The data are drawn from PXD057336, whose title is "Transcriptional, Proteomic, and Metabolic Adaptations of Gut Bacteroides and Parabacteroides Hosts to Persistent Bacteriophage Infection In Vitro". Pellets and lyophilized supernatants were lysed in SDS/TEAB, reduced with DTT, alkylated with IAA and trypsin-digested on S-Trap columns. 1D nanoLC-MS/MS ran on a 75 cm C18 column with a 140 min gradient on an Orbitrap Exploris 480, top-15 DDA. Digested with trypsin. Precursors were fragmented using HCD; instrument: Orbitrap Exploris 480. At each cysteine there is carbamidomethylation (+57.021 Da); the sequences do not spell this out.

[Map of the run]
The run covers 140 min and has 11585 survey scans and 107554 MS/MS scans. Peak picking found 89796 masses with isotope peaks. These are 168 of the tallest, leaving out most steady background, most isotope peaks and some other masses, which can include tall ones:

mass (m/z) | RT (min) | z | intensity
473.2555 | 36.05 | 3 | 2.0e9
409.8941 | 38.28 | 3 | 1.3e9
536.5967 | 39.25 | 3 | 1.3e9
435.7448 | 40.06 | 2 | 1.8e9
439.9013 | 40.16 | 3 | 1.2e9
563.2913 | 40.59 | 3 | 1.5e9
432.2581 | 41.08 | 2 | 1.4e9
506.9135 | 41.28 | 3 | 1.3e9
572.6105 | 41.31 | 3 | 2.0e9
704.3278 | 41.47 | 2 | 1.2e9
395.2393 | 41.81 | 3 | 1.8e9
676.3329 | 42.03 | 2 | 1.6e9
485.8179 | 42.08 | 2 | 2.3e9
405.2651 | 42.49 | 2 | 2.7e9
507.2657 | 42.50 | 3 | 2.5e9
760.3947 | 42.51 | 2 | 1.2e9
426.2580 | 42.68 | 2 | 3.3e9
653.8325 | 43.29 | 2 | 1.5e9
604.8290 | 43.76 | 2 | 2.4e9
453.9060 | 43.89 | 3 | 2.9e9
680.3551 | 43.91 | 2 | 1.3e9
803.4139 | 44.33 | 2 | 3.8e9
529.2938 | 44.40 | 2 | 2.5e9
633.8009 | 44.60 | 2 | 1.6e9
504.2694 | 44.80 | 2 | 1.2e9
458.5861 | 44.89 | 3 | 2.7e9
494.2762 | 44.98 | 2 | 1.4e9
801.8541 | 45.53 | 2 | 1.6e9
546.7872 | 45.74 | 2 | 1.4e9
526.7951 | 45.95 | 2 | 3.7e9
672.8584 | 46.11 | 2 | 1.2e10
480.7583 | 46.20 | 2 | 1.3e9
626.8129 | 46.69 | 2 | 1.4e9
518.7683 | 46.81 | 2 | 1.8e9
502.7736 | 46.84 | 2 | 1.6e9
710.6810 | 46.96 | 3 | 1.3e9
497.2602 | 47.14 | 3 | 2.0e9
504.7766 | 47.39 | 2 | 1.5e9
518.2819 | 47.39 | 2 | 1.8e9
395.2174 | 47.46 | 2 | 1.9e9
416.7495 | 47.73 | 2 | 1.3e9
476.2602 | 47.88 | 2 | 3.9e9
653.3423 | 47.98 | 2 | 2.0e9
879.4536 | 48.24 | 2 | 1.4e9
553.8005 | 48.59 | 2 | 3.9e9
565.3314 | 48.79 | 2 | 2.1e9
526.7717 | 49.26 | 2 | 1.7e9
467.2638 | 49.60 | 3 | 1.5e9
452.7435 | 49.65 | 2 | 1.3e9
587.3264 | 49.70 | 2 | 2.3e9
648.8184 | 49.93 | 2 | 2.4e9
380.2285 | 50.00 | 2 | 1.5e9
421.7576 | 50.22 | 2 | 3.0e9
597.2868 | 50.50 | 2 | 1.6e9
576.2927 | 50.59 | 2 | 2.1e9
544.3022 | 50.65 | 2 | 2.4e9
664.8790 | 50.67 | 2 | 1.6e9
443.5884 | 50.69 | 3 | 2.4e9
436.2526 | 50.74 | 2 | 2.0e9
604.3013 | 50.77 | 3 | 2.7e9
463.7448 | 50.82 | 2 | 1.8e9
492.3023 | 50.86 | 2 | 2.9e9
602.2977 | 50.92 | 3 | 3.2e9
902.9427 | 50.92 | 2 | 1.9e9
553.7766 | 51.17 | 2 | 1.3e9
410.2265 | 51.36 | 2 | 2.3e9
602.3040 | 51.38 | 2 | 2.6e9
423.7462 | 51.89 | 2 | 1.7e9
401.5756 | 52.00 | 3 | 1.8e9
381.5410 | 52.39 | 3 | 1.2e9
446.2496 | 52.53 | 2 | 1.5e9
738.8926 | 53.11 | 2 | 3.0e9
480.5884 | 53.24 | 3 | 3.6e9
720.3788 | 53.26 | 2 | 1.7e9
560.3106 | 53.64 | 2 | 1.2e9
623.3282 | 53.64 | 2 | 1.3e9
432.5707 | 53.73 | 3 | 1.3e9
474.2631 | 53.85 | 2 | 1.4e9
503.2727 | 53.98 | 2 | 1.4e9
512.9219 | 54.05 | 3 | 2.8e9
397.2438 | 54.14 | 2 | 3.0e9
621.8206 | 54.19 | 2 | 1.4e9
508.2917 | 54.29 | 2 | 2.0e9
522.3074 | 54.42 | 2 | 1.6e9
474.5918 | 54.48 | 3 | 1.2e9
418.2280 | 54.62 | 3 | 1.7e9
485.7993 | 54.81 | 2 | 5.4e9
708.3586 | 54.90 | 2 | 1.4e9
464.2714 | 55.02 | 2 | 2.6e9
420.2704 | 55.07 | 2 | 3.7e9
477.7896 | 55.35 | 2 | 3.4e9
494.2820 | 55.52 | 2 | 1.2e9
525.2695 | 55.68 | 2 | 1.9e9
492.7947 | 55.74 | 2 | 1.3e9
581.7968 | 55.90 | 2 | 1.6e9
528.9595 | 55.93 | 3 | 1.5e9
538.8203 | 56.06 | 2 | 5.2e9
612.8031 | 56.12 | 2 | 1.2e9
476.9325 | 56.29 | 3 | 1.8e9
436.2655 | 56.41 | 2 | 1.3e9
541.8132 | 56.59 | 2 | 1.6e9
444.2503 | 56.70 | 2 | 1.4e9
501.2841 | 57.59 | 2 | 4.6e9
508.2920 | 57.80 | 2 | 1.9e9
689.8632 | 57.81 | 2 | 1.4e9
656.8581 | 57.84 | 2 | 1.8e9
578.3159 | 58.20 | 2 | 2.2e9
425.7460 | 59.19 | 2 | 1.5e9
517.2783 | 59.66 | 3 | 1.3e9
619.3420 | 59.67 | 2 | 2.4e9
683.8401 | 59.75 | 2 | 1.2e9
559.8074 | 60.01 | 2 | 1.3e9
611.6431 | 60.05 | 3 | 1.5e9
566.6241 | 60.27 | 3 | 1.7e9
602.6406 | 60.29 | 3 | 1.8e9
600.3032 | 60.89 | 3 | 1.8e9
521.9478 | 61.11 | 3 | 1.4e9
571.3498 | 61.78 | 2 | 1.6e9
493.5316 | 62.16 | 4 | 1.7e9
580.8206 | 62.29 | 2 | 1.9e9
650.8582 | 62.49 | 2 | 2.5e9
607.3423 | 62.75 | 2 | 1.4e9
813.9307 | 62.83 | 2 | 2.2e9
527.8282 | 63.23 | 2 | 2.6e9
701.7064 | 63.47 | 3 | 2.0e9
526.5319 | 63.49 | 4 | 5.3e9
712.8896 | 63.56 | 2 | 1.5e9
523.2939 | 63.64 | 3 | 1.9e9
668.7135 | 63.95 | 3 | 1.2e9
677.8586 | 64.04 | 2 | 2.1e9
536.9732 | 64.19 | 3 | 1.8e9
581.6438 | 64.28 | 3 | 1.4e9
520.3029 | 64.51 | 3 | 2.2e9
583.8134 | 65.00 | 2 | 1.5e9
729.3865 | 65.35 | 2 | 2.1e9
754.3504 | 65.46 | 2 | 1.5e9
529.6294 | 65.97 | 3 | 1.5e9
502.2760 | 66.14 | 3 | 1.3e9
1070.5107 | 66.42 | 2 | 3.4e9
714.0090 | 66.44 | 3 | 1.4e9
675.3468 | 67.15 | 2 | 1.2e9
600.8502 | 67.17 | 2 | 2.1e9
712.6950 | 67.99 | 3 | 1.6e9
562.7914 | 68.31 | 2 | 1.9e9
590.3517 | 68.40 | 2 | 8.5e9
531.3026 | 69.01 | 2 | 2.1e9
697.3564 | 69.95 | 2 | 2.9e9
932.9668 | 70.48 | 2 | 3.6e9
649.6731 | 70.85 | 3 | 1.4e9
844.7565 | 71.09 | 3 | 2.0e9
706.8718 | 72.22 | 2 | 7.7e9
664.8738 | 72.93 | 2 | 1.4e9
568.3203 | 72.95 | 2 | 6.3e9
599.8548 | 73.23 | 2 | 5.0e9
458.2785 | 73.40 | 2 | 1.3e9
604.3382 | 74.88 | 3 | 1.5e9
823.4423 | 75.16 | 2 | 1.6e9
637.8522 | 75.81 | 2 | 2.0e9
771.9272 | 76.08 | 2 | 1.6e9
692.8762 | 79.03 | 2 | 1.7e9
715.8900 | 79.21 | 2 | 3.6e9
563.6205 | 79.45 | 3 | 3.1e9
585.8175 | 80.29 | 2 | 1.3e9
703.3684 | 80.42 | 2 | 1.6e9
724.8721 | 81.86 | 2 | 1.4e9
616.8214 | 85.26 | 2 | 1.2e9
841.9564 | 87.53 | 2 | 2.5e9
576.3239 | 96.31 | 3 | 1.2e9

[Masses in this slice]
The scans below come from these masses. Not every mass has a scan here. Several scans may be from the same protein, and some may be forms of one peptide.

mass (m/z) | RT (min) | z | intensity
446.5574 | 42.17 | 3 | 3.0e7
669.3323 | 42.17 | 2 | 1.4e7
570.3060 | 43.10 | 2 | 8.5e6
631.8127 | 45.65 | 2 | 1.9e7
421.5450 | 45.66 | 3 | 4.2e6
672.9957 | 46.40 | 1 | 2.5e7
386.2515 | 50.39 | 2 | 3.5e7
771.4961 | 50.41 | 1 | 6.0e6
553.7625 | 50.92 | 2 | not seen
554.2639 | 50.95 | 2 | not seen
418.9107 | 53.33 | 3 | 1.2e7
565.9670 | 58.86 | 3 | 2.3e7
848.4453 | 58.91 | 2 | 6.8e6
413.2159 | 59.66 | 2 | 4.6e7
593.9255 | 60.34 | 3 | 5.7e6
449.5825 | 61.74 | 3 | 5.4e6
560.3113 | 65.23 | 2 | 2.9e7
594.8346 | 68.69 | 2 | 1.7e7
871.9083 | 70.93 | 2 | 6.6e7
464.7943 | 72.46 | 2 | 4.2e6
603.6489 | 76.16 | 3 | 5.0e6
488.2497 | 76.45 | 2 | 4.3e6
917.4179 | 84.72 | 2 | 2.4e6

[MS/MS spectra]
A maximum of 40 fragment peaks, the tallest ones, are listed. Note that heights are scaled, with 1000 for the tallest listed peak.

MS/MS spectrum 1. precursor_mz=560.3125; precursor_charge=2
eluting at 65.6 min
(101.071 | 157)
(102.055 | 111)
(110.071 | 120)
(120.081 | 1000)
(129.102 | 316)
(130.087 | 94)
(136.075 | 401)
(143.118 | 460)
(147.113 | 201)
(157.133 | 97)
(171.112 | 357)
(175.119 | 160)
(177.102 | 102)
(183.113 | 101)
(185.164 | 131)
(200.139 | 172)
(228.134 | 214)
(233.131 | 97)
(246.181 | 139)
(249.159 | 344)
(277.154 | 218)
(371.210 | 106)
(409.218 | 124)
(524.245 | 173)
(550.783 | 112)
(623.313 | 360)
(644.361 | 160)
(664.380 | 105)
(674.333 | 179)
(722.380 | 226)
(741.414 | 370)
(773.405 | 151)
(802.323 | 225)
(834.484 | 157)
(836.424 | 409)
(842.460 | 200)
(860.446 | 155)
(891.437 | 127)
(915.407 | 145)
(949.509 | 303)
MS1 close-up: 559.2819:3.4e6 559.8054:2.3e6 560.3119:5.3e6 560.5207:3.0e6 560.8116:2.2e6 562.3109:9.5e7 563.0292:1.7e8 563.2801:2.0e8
Sequence: AVLNVVDAYR, near certain
From: DUF362 domain-containing protein (BILFYP9_01770, A0A6N2U3G5, Bacteroides intestinalis)
Peak assignments: 175.119 -> y(1); 409.218 -> y(3); 524.245 -> y(4); 623.313 -> y(5); 722.380 -> y(6); 836.424 -> y(7); 949.509 -> y(8); 171.112 -> b(2); 143.118 -> a(2); 136.075 -> imm(Y)
Probable second peptide in the scan: KLTDSEVFGFAQINSEHCR, charge 4, m/z 560.27; its peaks: 674.333 -> b(6); 773.405 -> b(7); 802.323 -> y(6); 915.407 -> y(7)

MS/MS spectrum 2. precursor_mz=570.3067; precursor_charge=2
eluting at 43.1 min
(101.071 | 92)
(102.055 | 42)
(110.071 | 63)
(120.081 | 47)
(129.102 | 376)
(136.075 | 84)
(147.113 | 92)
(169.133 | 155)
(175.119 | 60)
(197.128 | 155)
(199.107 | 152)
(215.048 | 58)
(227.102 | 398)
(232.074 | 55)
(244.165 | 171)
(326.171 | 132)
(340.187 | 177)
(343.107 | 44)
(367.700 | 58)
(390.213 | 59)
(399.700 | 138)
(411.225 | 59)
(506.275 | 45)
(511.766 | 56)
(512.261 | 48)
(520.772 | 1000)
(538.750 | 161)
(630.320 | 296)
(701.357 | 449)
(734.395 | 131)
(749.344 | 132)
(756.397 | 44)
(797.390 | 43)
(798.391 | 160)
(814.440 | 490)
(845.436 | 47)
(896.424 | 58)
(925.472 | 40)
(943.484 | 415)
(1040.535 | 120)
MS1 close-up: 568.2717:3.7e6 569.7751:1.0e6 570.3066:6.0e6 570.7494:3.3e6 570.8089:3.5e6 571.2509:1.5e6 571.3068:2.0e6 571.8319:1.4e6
Sequence: VPELAGNTNPK, near certain
From: DUF362 domain-containing protein (BILFYP9_01770, A0A6N2U3G5, Bacteroides intestinalis)
Peak assignments: 147.113 -> y(1); 244.165 -> y(2); 630.320 -> y(6); 701.357 -> y(7); 814.440 -> y(8); 943.484 -> y(9); 1040.535 -> y(10); 520.772 -> y(10)++; 197.128 -> b(2); 326.171 -> b(3); 129.102 -> y(1)-H2O; 925.472 -> y(9)-H2O; 511.766 -> y(10)-H2O++; 512.261 -> y(10)-NH3++; 169.133 -> a(2); 199.107 -> internal-PE-CO; 227.102 -> internal-PE; 340.187 -> internal-PEL; 411.225 -> internal-PELA; 102.055 -> imm(E)

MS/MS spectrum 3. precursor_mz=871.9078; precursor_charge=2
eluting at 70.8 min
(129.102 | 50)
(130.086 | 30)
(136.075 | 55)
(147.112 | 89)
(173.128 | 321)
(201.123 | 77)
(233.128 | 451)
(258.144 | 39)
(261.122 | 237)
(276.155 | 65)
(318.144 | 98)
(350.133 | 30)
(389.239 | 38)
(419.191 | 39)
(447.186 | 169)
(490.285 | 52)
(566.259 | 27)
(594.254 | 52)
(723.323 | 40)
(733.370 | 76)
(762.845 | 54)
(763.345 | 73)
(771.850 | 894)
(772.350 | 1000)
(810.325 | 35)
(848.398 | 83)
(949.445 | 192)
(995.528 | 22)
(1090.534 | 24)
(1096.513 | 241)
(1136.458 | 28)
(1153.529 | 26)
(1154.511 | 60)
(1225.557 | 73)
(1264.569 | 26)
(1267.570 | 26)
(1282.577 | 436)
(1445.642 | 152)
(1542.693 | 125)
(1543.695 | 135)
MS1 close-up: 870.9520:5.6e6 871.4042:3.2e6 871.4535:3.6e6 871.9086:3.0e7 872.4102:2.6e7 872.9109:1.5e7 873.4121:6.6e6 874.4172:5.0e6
Sequence: SIPYGEFTDNETLEK, near certain
From: a variant or close relative of NADH-quinone oxidoreductase subunit B (nuoB, Q8A0F5, Bacteroides thetaiotaomicron)
Peak assignments: 147.112 -> y(1); 276.155 -> y(2); 389.239 -> y(3); 490.285 -> y(4); 733.370 -> y(6); 848.398 -> y(7); 949.445 -> y(8); 1096.513 -> y(9); 1225.557 -> y(10); 1282.577 -> y(11); 1445.642 -> y(12); 723.323 -> y(12)++; 1542.693 -> y(13); 771.850 -> y(13)++; 201.123 -> b(2); 129.102 -> y(1)-H2O; 130.086 -> y(1)-NH3; 258.144 -> y(2)-H2O; 1264.569 -> y(11)-H2O; 762.845 -> y(13)-H2O++; 173.128 -> a(2); 233.128 -> internal-PY-CO; 261.122 -> internal-PY; 318.144 -> internal-PYG; 350.133 -> internal-YGE; 447.186 -> internal-PYGE; 594.254 -> internal-PYGEF; 136.075 -> imm(Y); 763.345 -> y(13)-H2O++ iso1; 772.350 -> y(13)++ iso1; 1543.695 -> y(13) iso1

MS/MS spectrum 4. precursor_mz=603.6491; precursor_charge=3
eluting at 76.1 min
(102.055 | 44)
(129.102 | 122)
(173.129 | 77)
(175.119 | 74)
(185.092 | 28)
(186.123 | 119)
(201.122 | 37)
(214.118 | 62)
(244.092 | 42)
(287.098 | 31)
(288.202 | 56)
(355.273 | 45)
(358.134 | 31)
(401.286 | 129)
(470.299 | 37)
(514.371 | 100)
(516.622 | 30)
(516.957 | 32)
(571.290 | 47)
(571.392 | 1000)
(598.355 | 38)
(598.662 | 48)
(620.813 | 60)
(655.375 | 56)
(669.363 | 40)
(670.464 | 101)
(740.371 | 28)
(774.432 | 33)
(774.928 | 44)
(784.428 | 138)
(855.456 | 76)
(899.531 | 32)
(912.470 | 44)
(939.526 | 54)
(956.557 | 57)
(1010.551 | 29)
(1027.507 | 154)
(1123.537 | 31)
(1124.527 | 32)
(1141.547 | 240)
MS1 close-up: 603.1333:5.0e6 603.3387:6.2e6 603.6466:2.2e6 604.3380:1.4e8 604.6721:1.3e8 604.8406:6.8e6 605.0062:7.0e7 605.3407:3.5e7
Sequence: EMPLESVAHLANGQALK as its M+1 isotope, toss-up
From: DUF362 domain-containing protein (BILFYP9_01770, A0A6N2U3G5, Bacteroides intestinalis), if the peptide is right
Peak assignments: 669.363 -> y(13)++; 774.432 -> y(15)++; 516.622 -> y(15)+++; 129.102 -> y(1)-H2O; 102.055 -> a(1); 516.957 -> y(15)+++ iso1; 774.928 -> y(15)++ iso1

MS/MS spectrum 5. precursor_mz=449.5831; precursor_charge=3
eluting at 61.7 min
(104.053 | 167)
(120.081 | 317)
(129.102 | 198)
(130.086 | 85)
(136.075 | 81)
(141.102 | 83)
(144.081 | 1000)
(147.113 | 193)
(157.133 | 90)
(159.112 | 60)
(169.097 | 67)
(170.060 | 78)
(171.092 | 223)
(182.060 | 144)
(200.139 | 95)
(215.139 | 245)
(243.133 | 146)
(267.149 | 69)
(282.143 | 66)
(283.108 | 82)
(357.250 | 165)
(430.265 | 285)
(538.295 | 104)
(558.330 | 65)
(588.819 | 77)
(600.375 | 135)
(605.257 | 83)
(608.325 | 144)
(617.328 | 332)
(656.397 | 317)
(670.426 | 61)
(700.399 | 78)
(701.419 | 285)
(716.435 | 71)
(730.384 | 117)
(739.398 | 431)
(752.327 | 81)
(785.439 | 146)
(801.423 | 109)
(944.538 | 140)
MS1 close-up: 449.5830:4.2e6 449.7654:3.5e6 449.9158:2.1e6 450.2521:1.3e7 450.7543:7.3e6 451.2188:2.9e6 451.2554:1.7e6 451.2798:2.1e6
Sequence: IGTMDLDKLNVK, near certain
From: DUF362 domain-containing protein (BILFYP9_01770, A0A6N2U3G5, Bacteroides intestinalis)
Peak assignments: 147.113 -> y(1); 716.435 -> y(6); 944.538 -> y(8); 538.295 -> y(9)++; 588.819 -> y(10)++; 617.328 -> y(11)++; 129.102 -> y(1)-H2O; 130.086 -> y(1)-NH3; 608.325 -> y(11)-H2O++; 104.053 -> imm(M)

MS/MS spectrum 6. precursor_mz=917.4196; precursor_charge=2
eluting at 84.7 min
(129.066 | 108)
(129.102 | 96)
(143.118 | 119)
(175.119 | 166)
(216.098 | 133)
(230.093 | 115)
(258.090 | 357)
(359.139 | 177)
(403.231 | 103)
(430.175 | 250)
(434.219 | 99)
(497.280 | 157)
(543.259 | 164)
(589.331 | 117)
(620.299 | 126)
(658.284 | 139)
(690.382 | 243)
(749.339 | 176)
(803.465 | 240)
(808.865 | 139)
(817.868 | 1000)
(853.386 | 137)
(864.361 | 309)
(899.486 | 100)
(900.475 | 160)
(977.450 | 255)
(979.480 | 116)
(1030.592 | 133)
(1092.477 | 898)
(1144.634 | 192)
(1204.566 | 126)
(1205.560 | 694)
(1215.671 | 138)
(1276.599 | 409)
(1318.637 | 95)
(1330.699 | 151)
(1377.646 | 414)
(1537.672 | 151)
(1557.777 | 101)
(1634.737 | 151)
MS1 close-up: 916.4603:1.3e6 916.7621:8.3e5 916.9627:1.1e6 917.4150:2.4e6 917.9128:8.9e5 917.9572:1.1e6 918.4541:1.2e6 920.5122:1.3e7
Sequence: GAAPCTAIDIDEWCVR, near certain
From: Ribosomal protein L11 methyltransferase (prmA, A0AB37M4S3, Bacteroides intestinalis)
Peak assignments: 175.119 -> y(1); 434.219 -> y(3); 620.299 -> y(4); 749.339 -> y(5); 864.361 -> y(6); 977.450 -> y(7); 1092.477 -> y(8); 1205.560 -> y(9); 1276.599 -> y(10); 1377.646 -> y(11); 1537.672 -> y(12); 1634.737 -> y(13); 817.868 -> y(13)++; 853.386 -> y(14)++; 129.066 -> b(2); 808.865 -> y(13)-H2O++; 258.090 -> internal-PC; 359.139 -> internal-PCT; 430.175 -> internal-APCT; 543.259 -> internal-PCTAI; 658.284 -> internal-PCTAID

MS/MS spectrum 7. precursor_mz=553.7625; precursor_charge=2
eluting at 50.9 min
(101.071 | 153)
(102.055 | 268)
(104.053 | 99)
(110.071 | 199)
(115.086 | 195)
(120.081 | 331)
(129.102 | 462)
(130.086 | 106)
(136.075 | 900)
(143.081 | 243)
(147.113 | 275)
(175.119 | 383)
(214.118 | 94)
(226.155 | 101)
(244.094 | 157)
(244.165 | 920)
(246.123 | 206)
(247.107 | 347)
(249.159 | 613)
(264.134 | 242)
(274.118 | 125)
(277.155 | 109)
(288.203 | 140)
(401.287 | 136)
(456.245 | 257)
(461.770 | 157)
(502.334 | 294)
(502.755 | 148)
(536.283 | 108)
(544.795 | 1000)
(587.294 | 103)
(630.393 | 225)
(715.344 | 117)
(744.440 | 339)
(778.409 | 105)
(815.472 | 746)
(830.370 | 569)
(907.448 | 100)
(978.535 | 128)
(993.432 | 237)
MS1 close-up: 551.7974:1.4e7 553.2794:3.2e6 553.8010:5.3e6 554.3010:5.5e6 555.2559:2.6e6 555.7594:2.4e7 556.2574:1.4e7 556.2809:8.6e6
Sequence: LYDQMPDPK, near certain
From: NADH-quinone oxidoreductase subunit B (nuoB, Q8A0F5, Bacteroides thetaiotaomicron)
Peak assignments: 147.113 -> y(1); 244.165 -> y(2); 456.245 -> y(4); 715.344 -> y(6); 830.370 -> y(7); 993.432 -> y(8); 277.155 -> b(2); 129.102 -> y(1)-H2O; 130.086 -> y(1)-NH3; 226.155 -> y(2)-H2O; 249.159 -> a(2); 101.071 -> imm(Q); 104.053 -> imm(M); 136.075 -> imm(Y)
Probable second peptide in the scan: QYANQTLLR, charge 2, m/z 553.80; its peaks: 175.119 -> y(1); 288.203 -> y(2); 401.287 -> y(3); 502.334 -> y(4); 630.393 -> y(5); 744.440 -> y(6); 815.472 -> y(7); 978.535 -> y(8)

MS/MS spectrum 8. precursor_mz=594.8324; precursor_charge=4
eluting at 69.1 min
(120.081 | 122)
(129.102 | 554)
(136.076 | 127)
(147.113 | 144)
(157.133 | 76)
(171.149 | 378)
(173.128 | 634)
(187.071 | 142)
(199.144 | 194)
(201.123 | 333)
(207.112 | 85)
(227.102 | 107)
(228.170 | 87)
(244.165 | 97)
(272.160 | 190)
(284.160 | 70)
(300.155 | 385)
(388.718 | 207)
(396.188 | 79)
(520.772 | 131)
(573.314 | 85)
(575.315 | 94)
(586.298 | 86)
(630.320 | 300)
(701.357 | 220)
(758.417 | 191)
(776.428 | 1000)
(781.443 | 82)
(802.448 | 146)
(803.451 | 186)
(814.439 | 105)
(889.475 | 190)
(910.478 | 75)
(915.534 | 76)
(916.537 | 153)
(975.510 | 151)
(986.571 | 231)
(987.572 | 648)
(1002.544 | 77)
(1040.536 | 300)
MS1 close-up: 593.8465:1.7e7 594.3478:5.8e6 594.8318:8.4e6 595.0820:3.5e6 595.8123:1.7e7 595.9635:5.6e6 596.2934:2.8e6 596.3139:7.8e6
Sequence: VVVKPNIGWDKVPELAGNTNPK as its M+1 isotope, very likely
From: DUF362 domain-containing protein (BILFYP9_01770, A0A6N2U3G5, Bacteroides intestinalis)
Peak assignments: 147.113 -> y(1); 244.165 -> y(2); 630.320 -> y(6); 701.357 -> y(7); 814.439 -> y(8); 1040.536 -> y(10); 520.772 -> y(10)++; 975.510 -> y(18)++; 199.144 -> b(2); 781.443 -> b(14)++; 129.102 -> y(1)-H2O; 171.149 -> a(2)

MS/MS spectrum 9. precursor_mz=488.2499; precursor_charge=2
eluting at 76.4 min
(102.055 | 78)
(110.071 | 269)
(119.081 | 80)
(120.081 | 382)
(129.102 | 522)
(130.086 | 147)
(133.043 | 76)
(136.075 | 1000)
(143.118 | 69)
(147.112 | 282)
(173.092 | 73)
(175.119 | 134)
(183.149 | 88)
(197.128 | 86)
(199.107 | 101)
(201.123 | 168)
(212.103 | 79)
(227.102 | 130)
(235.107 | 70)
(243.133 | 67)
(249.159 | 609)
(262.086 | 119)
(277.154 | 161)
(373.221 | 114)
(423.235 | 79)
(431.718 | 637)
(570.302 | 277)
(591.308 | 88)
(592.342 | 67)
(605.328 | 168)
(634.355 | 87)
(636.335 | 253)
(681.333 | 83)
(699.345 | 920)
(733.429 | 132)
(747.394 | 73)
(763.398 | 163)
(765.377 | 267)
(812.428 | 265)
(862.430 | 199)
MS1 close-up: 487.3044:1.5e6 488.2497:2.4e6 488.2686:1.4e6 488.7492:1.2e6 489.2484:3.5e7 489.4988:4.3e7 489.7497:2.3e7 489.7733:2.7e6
Sequence: YLEFTFR, near certain
From: Ribosomal protein L11 methyltransferase (prmA, A0AB37M4S3, Bacteroides intestinalis)
Peak assignments: 175.119 -> y(1); 423.235 -> y(3); 570.302 -> y(4); 699.345 -> y(5); 812.428 -> y(6); 277.154 -> b(2); 681.333 -> y(5)-H2O; 249.159 -> a(2); 243.133 -> internal-LE; 102.055 -> imm(E); 120.081 -> imm(F); 136.075 -> imm(Y)

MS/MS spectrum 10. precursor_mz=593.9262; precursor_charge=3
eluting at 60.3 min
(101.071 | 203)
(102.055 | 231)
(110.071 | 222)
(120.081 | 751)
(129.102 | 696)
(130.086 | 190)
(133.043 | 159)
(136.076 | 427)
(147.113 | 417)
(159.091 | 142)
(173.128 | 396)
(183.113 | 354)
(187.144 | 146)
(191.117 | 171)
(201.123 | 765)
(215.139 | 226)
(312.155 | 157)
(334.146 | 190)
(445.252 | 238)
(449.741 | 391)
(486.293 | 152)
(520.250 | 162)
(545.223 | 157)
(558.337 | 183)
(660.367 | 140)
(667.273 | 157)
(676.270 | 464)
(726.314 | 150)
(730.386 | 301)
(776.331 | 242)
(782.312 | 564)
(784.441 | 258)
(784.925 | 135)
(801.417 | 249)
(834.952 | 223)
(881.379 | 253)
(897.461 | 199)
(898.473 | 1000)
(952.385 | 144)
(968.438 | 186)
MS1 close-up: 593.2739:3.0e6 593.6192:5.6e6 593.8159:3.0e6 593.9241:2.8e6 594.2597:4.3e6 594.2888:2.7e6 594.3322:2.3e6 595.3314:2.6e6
Sequence: EVTVFDHTCDDWQK, very likely
From: DUF362 domain-containing protein (BILFYP9_01770, A0A6N2U3G5, Bacteroides intestinalis)
Peak assignments: 147.113 -> y(1); 952.385 -> y(7); 545.223 -> y(8)++; 676.270 -> y(10)++; 776.331 -> y(12)++; 129.102 -> y(1)-H2O; 130.086 -> y(1)-NH3; 667.273 -> y(10)-H2O++; 312.155 -> b(3)-H2O; 102.055 -> a(1); 201.123 -> a(2); 101.071 -> imm(Q); 110.071 -> imm(H); 120.081 -> imm(F); 133.043 -> imm(C(cam)); 159.091 -> imm(W)
Probable second peptide in the scan: HLGPDM[Oxidation]DVPAGDIGVGGR, charge 3, m/z 593.62; its peaks: 445.252 -> y(5); 520.250 -> b(5); 558.337 -> y(6); 730.386 -> y(8); 782.312 -> b(7); 801.417 -> y(9); 881.379 -> b(8); 898.473 -> y(10)

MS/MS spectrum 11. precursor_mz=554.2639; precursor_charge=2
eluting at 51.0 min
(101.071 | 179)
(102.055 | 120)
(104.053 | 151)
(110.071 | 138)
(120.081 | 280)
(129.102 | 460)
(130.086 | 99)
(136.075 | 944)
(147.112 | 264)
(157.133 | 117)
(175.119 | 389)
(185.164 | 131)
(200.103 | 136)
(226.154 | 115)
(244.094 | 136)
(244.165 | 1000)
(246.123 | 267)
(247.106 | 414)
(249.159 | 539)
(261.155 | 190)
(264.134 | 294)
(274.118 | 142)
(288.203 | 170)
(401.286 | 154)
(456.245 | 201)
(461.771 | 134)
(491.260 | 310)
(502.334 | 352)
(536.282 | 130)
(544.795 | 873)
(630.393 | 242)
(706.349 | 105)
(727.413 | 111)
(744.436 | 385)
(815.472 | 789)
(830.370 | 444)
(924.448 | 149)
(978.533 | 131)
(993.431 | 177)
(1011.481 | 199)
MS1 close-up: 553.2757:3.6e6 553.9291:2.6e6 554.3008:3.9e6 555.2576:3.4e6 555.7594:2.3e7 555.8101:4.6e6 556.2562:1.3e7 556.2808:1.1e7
Sequence: LYDQMPDPK as its M+1 isotope, near certain
From: NADH-quinone oxidoreductase subunit B (nuoB, Q8A0F5, Bacteroides thetaiotaomicron)
Peak assignments: 147.112 -> y(1); 244.165 -> y(2); 456.245 -> y(4); 830.370 -> y(7); 993.431 -> y(8); 129.102 -> y(1)-H2O; 130.086 -> y(1)-NH3; 226.154 -> y(2)-H2O; 249.159 -> a(2); 101.071 -> imm(Q); 104.053 -> imm(M); 136.075 -> imm(Y)

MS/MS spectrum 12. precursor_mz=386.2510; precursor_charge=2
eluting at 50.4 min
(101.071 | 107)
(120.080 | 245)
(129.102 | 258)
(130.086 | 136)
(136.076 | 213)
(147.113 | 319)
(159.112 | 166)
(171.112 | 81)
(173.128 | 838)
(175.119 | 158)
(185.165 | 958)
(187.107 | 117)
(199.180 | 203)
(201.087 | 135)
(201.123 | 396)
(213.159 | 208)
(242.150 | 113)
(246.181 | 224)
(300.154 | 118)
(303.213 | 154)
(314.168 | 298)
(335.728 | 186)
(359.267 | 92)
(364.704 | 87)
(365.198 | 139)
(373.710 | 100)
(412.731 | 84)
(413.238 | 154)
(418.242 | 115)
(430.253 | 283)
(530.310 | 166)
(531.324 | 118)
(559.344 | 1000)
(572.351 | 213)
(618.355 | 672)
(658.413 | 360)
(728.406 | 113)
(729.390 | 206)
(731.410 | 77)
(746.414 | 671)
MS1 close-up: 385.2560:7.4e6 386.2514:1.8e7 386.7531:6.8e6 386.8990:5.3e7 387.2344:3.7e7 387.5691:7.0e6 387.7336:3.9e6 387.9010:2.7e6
Sequence: LVAEIVK, very likely
From: DUF362 domain-containing protein (BILFYP9_01770, A0A6N2U3G5, Bacteroides intestinalis)
Peak assignments: 147.113 -> y(1); 246.181 -> y(2); 359.267 -> y(3); 559.344 -> y(5); 658.413 -> y(6); 213.159 -> b(2); 413.238 -> b(4); 129.102 -> y(1)-H2O; 130.086 -> y(1)-NH3; 185.165 -> a(2); 300.154 -> internal-VAE
Probable second peptide in the scan: VSIIQSIDRK, charge 3, m/z 386.90; its peaks: 187.107 -> b(2); 303.213 -> y(2); 418.242 -> y(3); 531.324 -> y(4); 618.355 -> y(5); 746.414 -> y(6)

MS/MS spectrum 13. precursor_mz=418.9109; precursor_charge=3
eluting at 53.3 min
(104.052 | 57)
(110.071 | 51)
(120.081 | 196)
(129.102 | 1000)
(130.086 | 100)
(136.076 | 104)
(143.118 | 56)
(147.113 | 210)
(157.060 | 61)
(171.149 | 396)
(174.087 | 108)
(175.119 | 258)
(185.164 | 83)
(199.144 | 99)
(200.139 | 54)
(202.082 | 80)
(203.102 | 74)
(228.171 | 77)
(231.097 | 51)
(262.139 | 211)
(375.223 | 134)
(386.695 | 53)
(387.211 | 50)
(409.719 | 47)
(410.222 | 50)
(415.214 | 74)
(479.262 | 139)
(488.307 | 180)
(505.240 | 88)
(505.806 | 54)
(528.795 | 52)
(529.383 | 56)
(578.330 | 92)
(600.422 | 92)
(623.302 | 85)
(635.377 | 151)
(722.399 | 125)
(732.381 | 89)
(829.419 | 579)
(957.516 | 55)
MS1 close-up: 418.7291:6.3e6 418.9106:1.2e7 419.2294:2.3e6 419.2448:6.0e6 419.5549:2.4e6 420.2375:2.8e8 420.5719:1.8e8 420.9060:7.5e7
Sequence: VVVKPNIGWDK, near certain
From: DUF362 domain-containing protein (BILFYP9_01770, A0A6N2U3G5, Bacteroides intestinalis)
Peak assignments: 147.113 -> y(1); 262.139 -> y(2); 505.240 -> y(4); 829.419 -> y(7); 415.214 -> y(7)++; 957.516 -> y(8); 479.262 -> y(8)++; 528.795 -> y(9)++; 578.330 -> y(10)++; 199.144 -> b(2); 129.102 -> y(1)-H2O; 130.086 -> y(1)-NH3; 171.149 -> a(2)

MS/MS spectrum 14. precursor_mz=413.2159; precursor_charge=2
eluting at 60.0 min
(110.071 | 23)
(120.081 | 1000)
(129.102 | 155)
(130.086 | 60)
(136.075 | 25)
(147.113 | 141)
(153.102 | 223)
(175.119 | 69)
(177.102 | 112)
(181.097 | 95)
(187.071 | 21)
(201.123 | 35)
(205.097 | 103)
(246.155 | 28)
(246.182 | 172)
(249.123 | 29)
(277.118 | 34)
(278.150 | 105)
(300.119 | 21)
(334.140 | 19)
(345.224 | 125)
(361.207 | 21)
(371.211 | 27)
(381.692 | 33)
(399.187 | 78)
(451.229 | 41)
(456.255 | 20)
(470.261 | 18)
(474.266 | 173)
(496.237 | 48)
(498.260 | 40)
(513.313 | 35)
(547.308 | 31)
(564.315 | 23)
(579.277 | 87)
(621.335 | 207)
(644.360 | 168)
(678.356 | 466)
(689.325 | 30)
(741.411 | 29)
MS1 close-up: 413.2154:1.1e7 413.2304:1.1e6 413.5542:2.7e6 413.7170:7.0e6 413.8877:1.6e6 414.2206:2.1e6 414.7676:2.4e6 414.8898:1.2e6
Sequence: FGFEVAR, near certain
From: NADH-quinone oxidoreductase subunit B (nuoB, Q8A0F5, Bacteroides thetaiotaomicron)
Peak assignments: 175.119 -> y(1); 246.155 -> y(2); 345.224 -> y(3); 474.266 -> y(4); 621.335 -> y(5); 678.356 -> y(6); 205.097 -> b(2); 456.255 -> y(4)-H2O; 177.102 -> a(2); 249.123 -> internal-FE-CO; 277.118 -> internal-FE; 334.140 -> internal-GFE; 120.081 -> imm(F)

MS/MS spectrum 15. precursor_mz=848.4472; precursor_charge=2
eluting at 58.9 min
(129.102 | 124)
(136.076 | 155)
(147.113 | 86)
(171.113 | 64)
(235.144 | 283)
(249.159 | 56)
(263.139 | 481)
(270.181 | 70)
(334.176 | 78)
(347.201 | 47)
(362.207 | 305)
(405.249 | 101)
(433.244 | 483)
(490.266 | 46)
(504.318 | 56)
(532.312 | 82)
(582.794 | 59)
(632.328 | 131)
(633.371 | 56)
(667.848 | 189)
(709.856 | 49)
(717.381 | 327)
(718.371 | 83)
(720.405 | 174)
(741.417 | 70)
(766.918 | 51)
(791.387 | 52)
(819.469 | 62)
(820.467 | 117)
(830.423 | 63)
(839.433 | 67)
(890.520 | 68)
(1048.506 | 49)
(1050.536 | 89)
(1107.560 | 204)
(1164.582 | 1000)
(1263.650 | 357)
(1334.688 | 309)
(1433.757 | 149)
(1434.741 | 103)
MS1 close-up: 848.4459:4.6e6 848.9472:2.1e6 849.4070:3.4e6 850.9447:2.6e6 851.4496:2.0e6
Sequence: YVVAVGGCAVSGGPFKK, near certain
From: NADH-quinone oxidoreductase subunit B (nuoB, Q8A0F5, Bacteroides thetaiotaomicron)
Peak assignments: 147.113 -> y(1); 633.371 -> y(6); 720.405 -> y(7); 819.469 -> y(8); 1050.536 -> y(10); 1107.560 -> y(11); 1164.582 -> y(12); 582.794 -> y(12)++; 1263.650 -> y(13); 632.328 -> y(13)++; 1334.688 -> y(14); 667.848 -> y(14)++; 1433.757 -> y(15); 717.381 -> y(15)++; 766.918 -> y(16)++; 263.139 -> b(2); 362.207 -> b(3); 433.244 -> b(4); 532.312 -> b(5); 129.102 -> y(1)-H2O; 405.249 -> y(3)-NH3; 235.144 -> a(2); 504.318 -> a(5); 171.113 -> internal-VA; 270.181 -> internal-VVA; 136.076 -> imm(Y)

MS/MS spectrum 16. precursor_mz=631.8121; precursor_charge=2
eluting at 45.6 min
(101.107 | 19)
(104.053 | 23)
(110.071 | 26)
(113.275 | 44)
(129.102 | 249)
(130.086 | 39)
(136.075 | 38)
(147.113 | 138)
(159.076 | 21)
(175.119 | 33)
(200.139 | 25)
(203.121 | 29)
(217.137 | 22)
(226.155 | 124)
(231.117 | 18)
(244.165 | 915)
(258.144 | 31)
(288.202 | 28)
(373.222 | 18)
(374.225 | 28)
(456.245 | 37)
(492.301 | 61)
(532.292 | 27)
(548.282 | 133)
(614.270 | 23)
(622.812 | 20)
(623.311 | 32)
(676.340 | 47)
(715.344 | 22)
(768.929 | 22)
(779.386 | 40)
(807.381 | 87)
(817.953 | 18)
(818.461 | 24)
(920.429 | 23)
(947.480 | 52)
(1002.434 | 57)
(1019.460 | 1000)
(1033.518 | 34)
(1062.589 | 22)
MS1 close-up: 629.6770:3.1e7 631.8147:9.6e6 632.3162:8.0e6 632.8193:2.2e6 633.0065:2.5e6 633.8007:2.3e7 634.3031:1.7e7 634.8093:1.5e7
Against scan 7, this peptide measures about 156.10 Da heavier. Recurring here: that scan's y(1), y(2), y(4) and y(6).
Sequence: RLYDQMPDPK, near certain
From: NADH-quinone oxidoreductase subunit B (nuoB, Q8A0F5, Bacteroides thetaiotaomicron)
Peak assignments: 147.113 -> y(1); 244.165 -> y(2); 456.245 -> y(4); 715.344 -> y(6); 548.282 -> b(4); 676.340 -> b(5); 807.381 -> b(6); 1019.460 -> b(8); 129.102 -> y(1)-H2O; 130.086 -> y(1)-NH3; 226.155 -> y(2)-H2O; 1002.434 -> b(8)-NH3; 779.386 -> a(6); 622.812 -> precursor-H2O++; 101.107 -> imm(K); 104.053 -> imm(M); 136.075 -> imm(Y)

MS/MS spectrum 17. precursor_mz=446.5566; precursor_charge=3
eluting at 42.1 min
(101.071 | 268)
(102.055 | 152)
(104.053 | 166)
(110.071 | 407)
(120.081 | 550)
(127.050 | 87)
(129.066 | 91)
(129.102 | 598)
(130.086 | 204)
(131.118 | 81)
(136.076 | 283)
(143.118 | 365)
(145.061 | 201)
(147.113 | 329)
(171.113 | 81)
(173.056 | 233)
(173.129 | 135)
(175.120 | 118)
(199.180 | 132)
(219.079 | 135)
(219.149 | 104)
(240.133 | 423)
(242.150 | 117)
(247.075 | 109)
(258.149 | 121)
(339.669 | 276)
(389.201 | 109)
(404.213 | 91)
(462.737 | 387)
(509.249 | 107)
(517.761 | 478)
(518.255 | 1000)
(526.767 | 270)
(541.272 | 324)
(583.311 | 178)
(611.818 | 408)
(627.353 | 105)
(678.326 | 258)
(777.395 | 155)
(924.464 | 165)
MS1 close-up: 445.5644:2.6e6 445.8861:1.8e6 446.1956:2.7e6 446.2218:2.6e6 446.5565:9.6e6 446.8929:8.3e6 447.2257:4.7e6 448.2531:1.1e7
Sequence: N[Deamidated]GLQFVHHQEK, near certain
From: Ribosomal protein L11 methyltransferase (prmA, A0AB37M4S3, Bacteroides intestinalis)
Peak assignments: 147.113 -> y(1); 404.213 -> y(3); 541.272 -> y(4); 678.326 -> y(5); 339.669 -> y(5)++; 777.395 -> y(6); 389.201 -> y(6)++; 924.464 -> y(7); 462.737 -> y(7)++; 526.767 -> y(8)++; 583.311 -> y(9)++; 611.818 -> y(10)++; 173.056 -> b(2); 129.102 -> y(1)-H2O; 130.086 -> y(1)-NH3; 517.761 -> y(8)-H2O++; 518.255 -> y(8)-NH3++; 145.061 -> a(2); 143.118 -> internal-GL-CO; 171.113 -> internal-GL; 242.150 -> internal-LQ; 101.071 -> imm(Q); 102.055 -> imm(E); 110.071 -> imm(H); 120.081 -> imm(F)

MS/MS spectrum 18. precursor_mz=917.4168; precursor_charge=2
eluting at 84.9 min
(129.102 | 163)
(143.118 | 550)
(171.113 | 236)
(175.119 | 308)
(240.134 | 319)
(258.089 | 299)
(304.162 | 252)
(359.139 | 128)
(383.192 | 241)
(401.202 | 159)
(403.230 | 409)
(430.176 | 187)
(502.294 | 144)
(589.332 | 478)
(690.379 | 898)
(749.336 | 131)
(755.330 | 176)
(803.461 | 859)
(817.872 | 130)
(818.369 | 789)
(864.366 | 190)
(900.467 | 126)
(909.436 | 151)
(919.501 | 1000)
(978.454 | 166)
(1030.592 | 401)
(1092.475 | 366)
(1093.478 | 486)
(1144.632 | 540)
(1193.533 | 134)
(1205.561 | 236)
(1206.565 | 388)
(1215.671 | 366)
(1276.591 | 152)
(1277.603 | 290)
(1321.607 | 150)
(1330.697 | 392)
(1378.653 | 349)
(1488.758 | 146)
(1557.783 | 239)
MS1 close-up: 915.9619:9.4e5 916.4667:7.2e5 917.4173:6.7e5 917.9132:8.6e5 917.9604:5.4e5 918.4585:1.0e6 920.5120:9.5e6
The same precursor as scan 6 and at about the same time. Recurring here: scan 6's y(1), y(5), y(6), y(8), y(9), y(10) and y(13)++.
Sequence: GAAPCTAIDIDEWCVR, very likely
From: Ribosomal protein L11 methyltransferase (prmA, A0AB37M4S3, Bacteroides intestinalis)
Peak assignments: 175.119 -> y(1); 749.336 -> y(5); 864.366 -> y(6); 1092.475 -> y(8); 1205.561 -> y(9); 1276.591 -> y(10); 817.872 -> y(13)++; 1093.478 -> y(8) iso1

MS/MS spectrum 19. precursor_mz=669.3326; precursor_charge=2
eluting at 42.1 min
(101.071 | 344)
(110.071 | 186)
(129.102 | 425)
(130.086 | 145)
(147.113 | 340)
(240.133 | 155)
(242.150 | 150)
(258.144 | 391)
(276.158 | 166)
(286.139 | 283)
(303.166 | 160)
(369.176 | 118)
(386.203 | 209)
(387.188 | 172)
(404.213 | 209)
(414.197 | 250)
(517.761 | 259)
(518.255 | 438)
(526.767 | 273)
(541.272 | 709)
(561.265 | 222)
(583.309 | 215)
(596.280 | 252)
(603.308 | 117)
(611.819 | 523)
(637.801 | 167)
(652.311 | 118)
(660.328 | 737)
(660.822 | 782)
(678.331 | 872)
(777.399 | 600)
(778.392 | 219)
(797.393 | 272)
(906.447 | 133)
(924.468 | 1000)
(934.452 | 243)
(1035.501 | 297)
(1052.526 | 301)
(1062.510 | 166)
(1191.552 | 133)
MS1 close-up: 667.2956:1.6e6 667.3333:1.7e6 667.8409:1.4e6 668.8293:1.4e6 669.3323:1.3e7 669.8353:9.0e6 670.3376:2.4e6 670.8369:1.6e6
Same neutral mass as scan 17, at another charge and at about the same time. The peaks in common include scan 17's y(3), y(4), y(5), y(6), y(7), y(8)++, y(9)++ and y(10)++.
Sequence: N[Deamidated]GLQFVHHQEK, near certain
From: Ribosomal protein L11 methyltransferase (prmA, A0AB37M4S3, Bacteroides intestinalis)
Peak assignments: 147.113 -> y(1); 276.158 -> y(2); 404.213 -> y(3); 541.272 -> y(4); 678.331 -> y(5); 777.399 -> y(6); 924.468 -> y(7); 1052.526 -> y(8); 526.767 -> y(8)++; 583.309 -> y(9)++; 611.819 -> y(10)++; 286.139 -> b(3); 414.197 -> b(4); 561.265 -> b(5); 660.328 -> b(6); 797.393 -> b(7); 934.452 -> b(8); 1062.510 -> b(9); 1191.552 -> b(10); 596.280 -> b(10)++; 129.102 -> y(1)-H2O; 130.086 -> y(1)-NH3; 386.203 -> y(3)-H2O; 387.188 -> y(3)-NH3; 1035.501 -> y(8)-NH3; 517.761 -> y(8)-H2O++; 518.255 -> y(8)-NH3++; 603.308 -> y(10)-NH3++; 258.144 -> a(3); 660.822 -> precursor-NH3++; 242.150 -> internal-LQ; 101.071 -> imm(Q); 110.071 -> imm(H)

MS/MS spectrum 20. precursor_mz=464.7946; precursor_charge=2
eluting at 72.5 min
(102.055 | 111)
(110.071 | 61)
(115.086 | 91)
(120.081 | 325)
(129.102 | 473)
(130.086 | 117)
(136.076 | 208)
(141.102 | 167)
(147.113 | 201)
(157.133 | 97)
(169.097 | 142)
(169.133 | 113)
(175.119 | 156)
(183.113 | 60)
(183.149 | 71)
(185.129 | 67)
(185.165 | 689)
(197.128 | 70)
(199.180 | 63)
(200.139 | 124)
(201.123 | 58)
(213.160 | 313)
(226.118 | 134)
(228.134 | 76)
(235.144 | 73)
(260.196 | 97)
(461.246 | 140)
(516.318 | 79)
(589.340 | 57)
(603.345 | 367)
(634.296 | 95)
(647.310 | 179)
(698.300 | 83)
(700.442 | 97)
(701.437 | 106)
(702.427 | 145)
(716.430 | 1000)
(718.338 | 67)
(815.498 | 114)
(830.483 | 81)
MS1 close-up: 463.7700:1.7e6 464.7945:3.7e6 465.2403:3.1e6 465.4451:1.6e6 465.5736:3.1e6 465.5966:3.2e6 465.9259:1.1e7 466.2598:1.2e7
Sequence: LVLSEVLR, near certain
From: Uncharacterized protein (DWX27_08925, A0AAQ0RTC0, Bacteroides intestinalis)
Peak assignments: 175.119 -> y(1); 516.318 -> y(4); 603.345 -> y(5); 716.430 -> y(6); 815.498 -> y(7); 213.160 -> b(2); 185.165 -> a(2); 183.113 -> internal-LS-H2O; 201.123 -> internal-LS; 102.055 -> imm(E)

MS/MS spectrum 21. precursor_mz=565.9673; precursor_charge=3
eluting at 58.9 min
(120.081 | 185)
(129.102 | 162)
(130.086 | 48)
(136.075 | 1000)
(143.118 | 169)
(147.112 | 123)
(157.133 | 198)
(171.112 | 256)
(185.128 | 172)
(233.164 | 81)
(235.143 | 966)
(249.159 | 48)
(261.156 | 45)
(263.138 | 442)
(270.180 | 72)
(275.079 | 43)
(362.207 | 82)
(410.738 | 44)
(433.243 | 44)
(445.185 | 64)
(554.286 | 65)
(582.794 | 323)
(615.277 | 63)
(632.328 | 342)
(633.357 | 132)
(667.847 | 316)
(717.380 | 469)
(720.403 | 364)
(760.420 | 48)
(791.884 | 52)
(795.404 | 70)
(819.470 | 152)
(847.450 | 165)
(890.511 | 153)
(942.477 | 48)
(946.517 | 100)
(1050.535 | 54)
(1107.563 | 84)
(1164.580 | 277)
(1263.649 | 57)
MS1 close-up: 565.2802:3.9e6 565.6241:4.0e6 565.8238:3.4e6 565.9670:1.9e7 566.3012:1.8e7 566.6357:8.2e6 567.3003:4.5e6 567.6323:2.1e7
Same neutral mass as scan 15, in a different charge state and at about the same time. Shared peaks include that scan's y(10), y(11), y(12), y(12)++, y(13), y(13)++, y(14)++ and y(15)++.
Sequence: YVVAVGGCAVSGGPFKK, near certain
From: NADH-quinone oxidoreductase subunit B (nuoB, Q8A0F5, Bacteroides thetaiotaomicron)
Peak assignments: 147.112 -> y(1); 720.403 -> y(7); 819.470 -> y(8); 890.511 -> y(9); 1050.535 -> y(10); 1107.563 -> y(11); 554.286 -> y(11)++; 1164.580 -> y(12); 582.794 -> y(12)++; 1263.649 -> y(13); 632.328 -> y(13)++; 667.847 -> y(14)++; 717.380 -> y(15)++; 263.138 -> b(2); 362.207 -> b(3); 433.243 -> b(4); 129.102 -> y(1)-H2O; 130.086 -> y(1)-NH3; 235.143 -> a(2); 143.118 -> internal-VA-CO; 171.112 -> internal-VA; 270.180 -> internal-VVA; 275.079 -> internal-GGC; 120.081 -> imm(F); 136.075 -> imm(Y)

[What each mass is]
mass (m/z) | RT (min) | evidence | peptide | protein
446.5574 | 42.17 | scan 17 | N[Deamidated]GLQFVHHQEK | prmA
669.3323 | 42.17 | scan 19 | N[Deamidated]GLQFVHHQEK | prmA
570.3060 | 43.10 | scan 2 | VPELAGNTNPK | DUF362 domain-containing protein (A0A6N2U3G5)
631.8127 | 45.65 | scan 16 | RLYDQMPDPK | nuoB
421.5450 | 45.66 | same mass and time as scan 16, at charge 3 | RLYDQMPDPK | nuoB
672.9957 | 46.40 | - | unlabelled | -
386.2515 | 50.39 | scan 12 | LVAEIVK | DUF362 domain-containing protein (A0A6N2U3G5)
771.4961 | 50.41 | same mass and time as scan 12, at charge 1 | LVAEIVK | DUF362 domain-containing protein (A0A6N2U3G5)
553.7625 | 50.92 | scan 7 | LYDQMPDPK | nuoB
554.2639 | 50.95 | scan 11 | LYDQMPDPK as its M+1 isotope | nuoB
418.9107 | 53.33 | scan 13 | VVVKPNIGWDK | DUF362 domain-containing protein (A0A6N2U3G5)
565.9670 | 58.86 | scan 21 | YVVAVGGCAVSGGPFKK | nuoB
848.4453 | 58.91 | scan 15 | YVVAVGGCAVSGGPFKK | nuoB
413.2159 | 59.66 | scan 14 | FGFEVAR | nuoB
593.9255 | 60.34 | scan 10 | EVTVFDHTCDDWQK | DUF362 domain-containing protein (A0A6N2U3G5)
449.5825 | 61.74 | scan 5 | IGTMDLDKLNVK | DUF362 domain-containing protein (A0A6N2U3G5)
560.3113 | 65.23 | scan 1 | AVLNVVDAYR | DUF362 domain-containing protein (A0A6N2U3G5)
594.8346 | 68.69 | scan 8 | VVVKPNIGWDKVPELAGNTNPK as its M+1 isotope | DUF362 domain-containing protein (A0A6N2U3G5)
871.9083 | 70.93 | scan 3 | SIPYGEFTDNETLEK | a variant or close relative of nuoB
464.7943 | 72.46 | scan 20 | LVLSEVLR | Uncharacterized protein (A0AAQ0RTC0)
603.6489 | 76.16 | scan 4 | EMPLESVAHLANGQALK as its M+1 isotope (uncertain) | DUF362 domain-containing protein (A0A6N2U3G5), if the peptide is right
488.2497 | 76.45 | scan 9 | YLEFTFR | prmA
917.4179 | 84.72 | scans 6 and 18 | GAAPCTAIDIDEWCVR | prmA

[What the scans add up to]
- Scans 1, 2, 5, 8, 10, 12 and 13: 7 peptides of DUF362 domain-containing protein (BILFYP9_01770, A0A6N2U3G5, Bacteroides intestinalis). These scans cover residues 74-102, 111-124, 227-236 and 296-307 of its 311 residues. Scan 4 may belong here too.
- Scans 3, 7, 11, 14, 15, 16 and 21: 5 peptides of NADH-quinone oxidoreductase subunit B (nuoB, Q8A0F5, Bacteroides thetaiotaomicron) or of its close relatives.
- Scans 6, 9, 17, 18 and 19: 3 peptides of Ribosomal protein L11 methyltransferase (prmA, A0AB37M4S3, Bacteroides intestinalis). These scans cover residues 3-9, 166-181 and 260-270 of its 280 residues.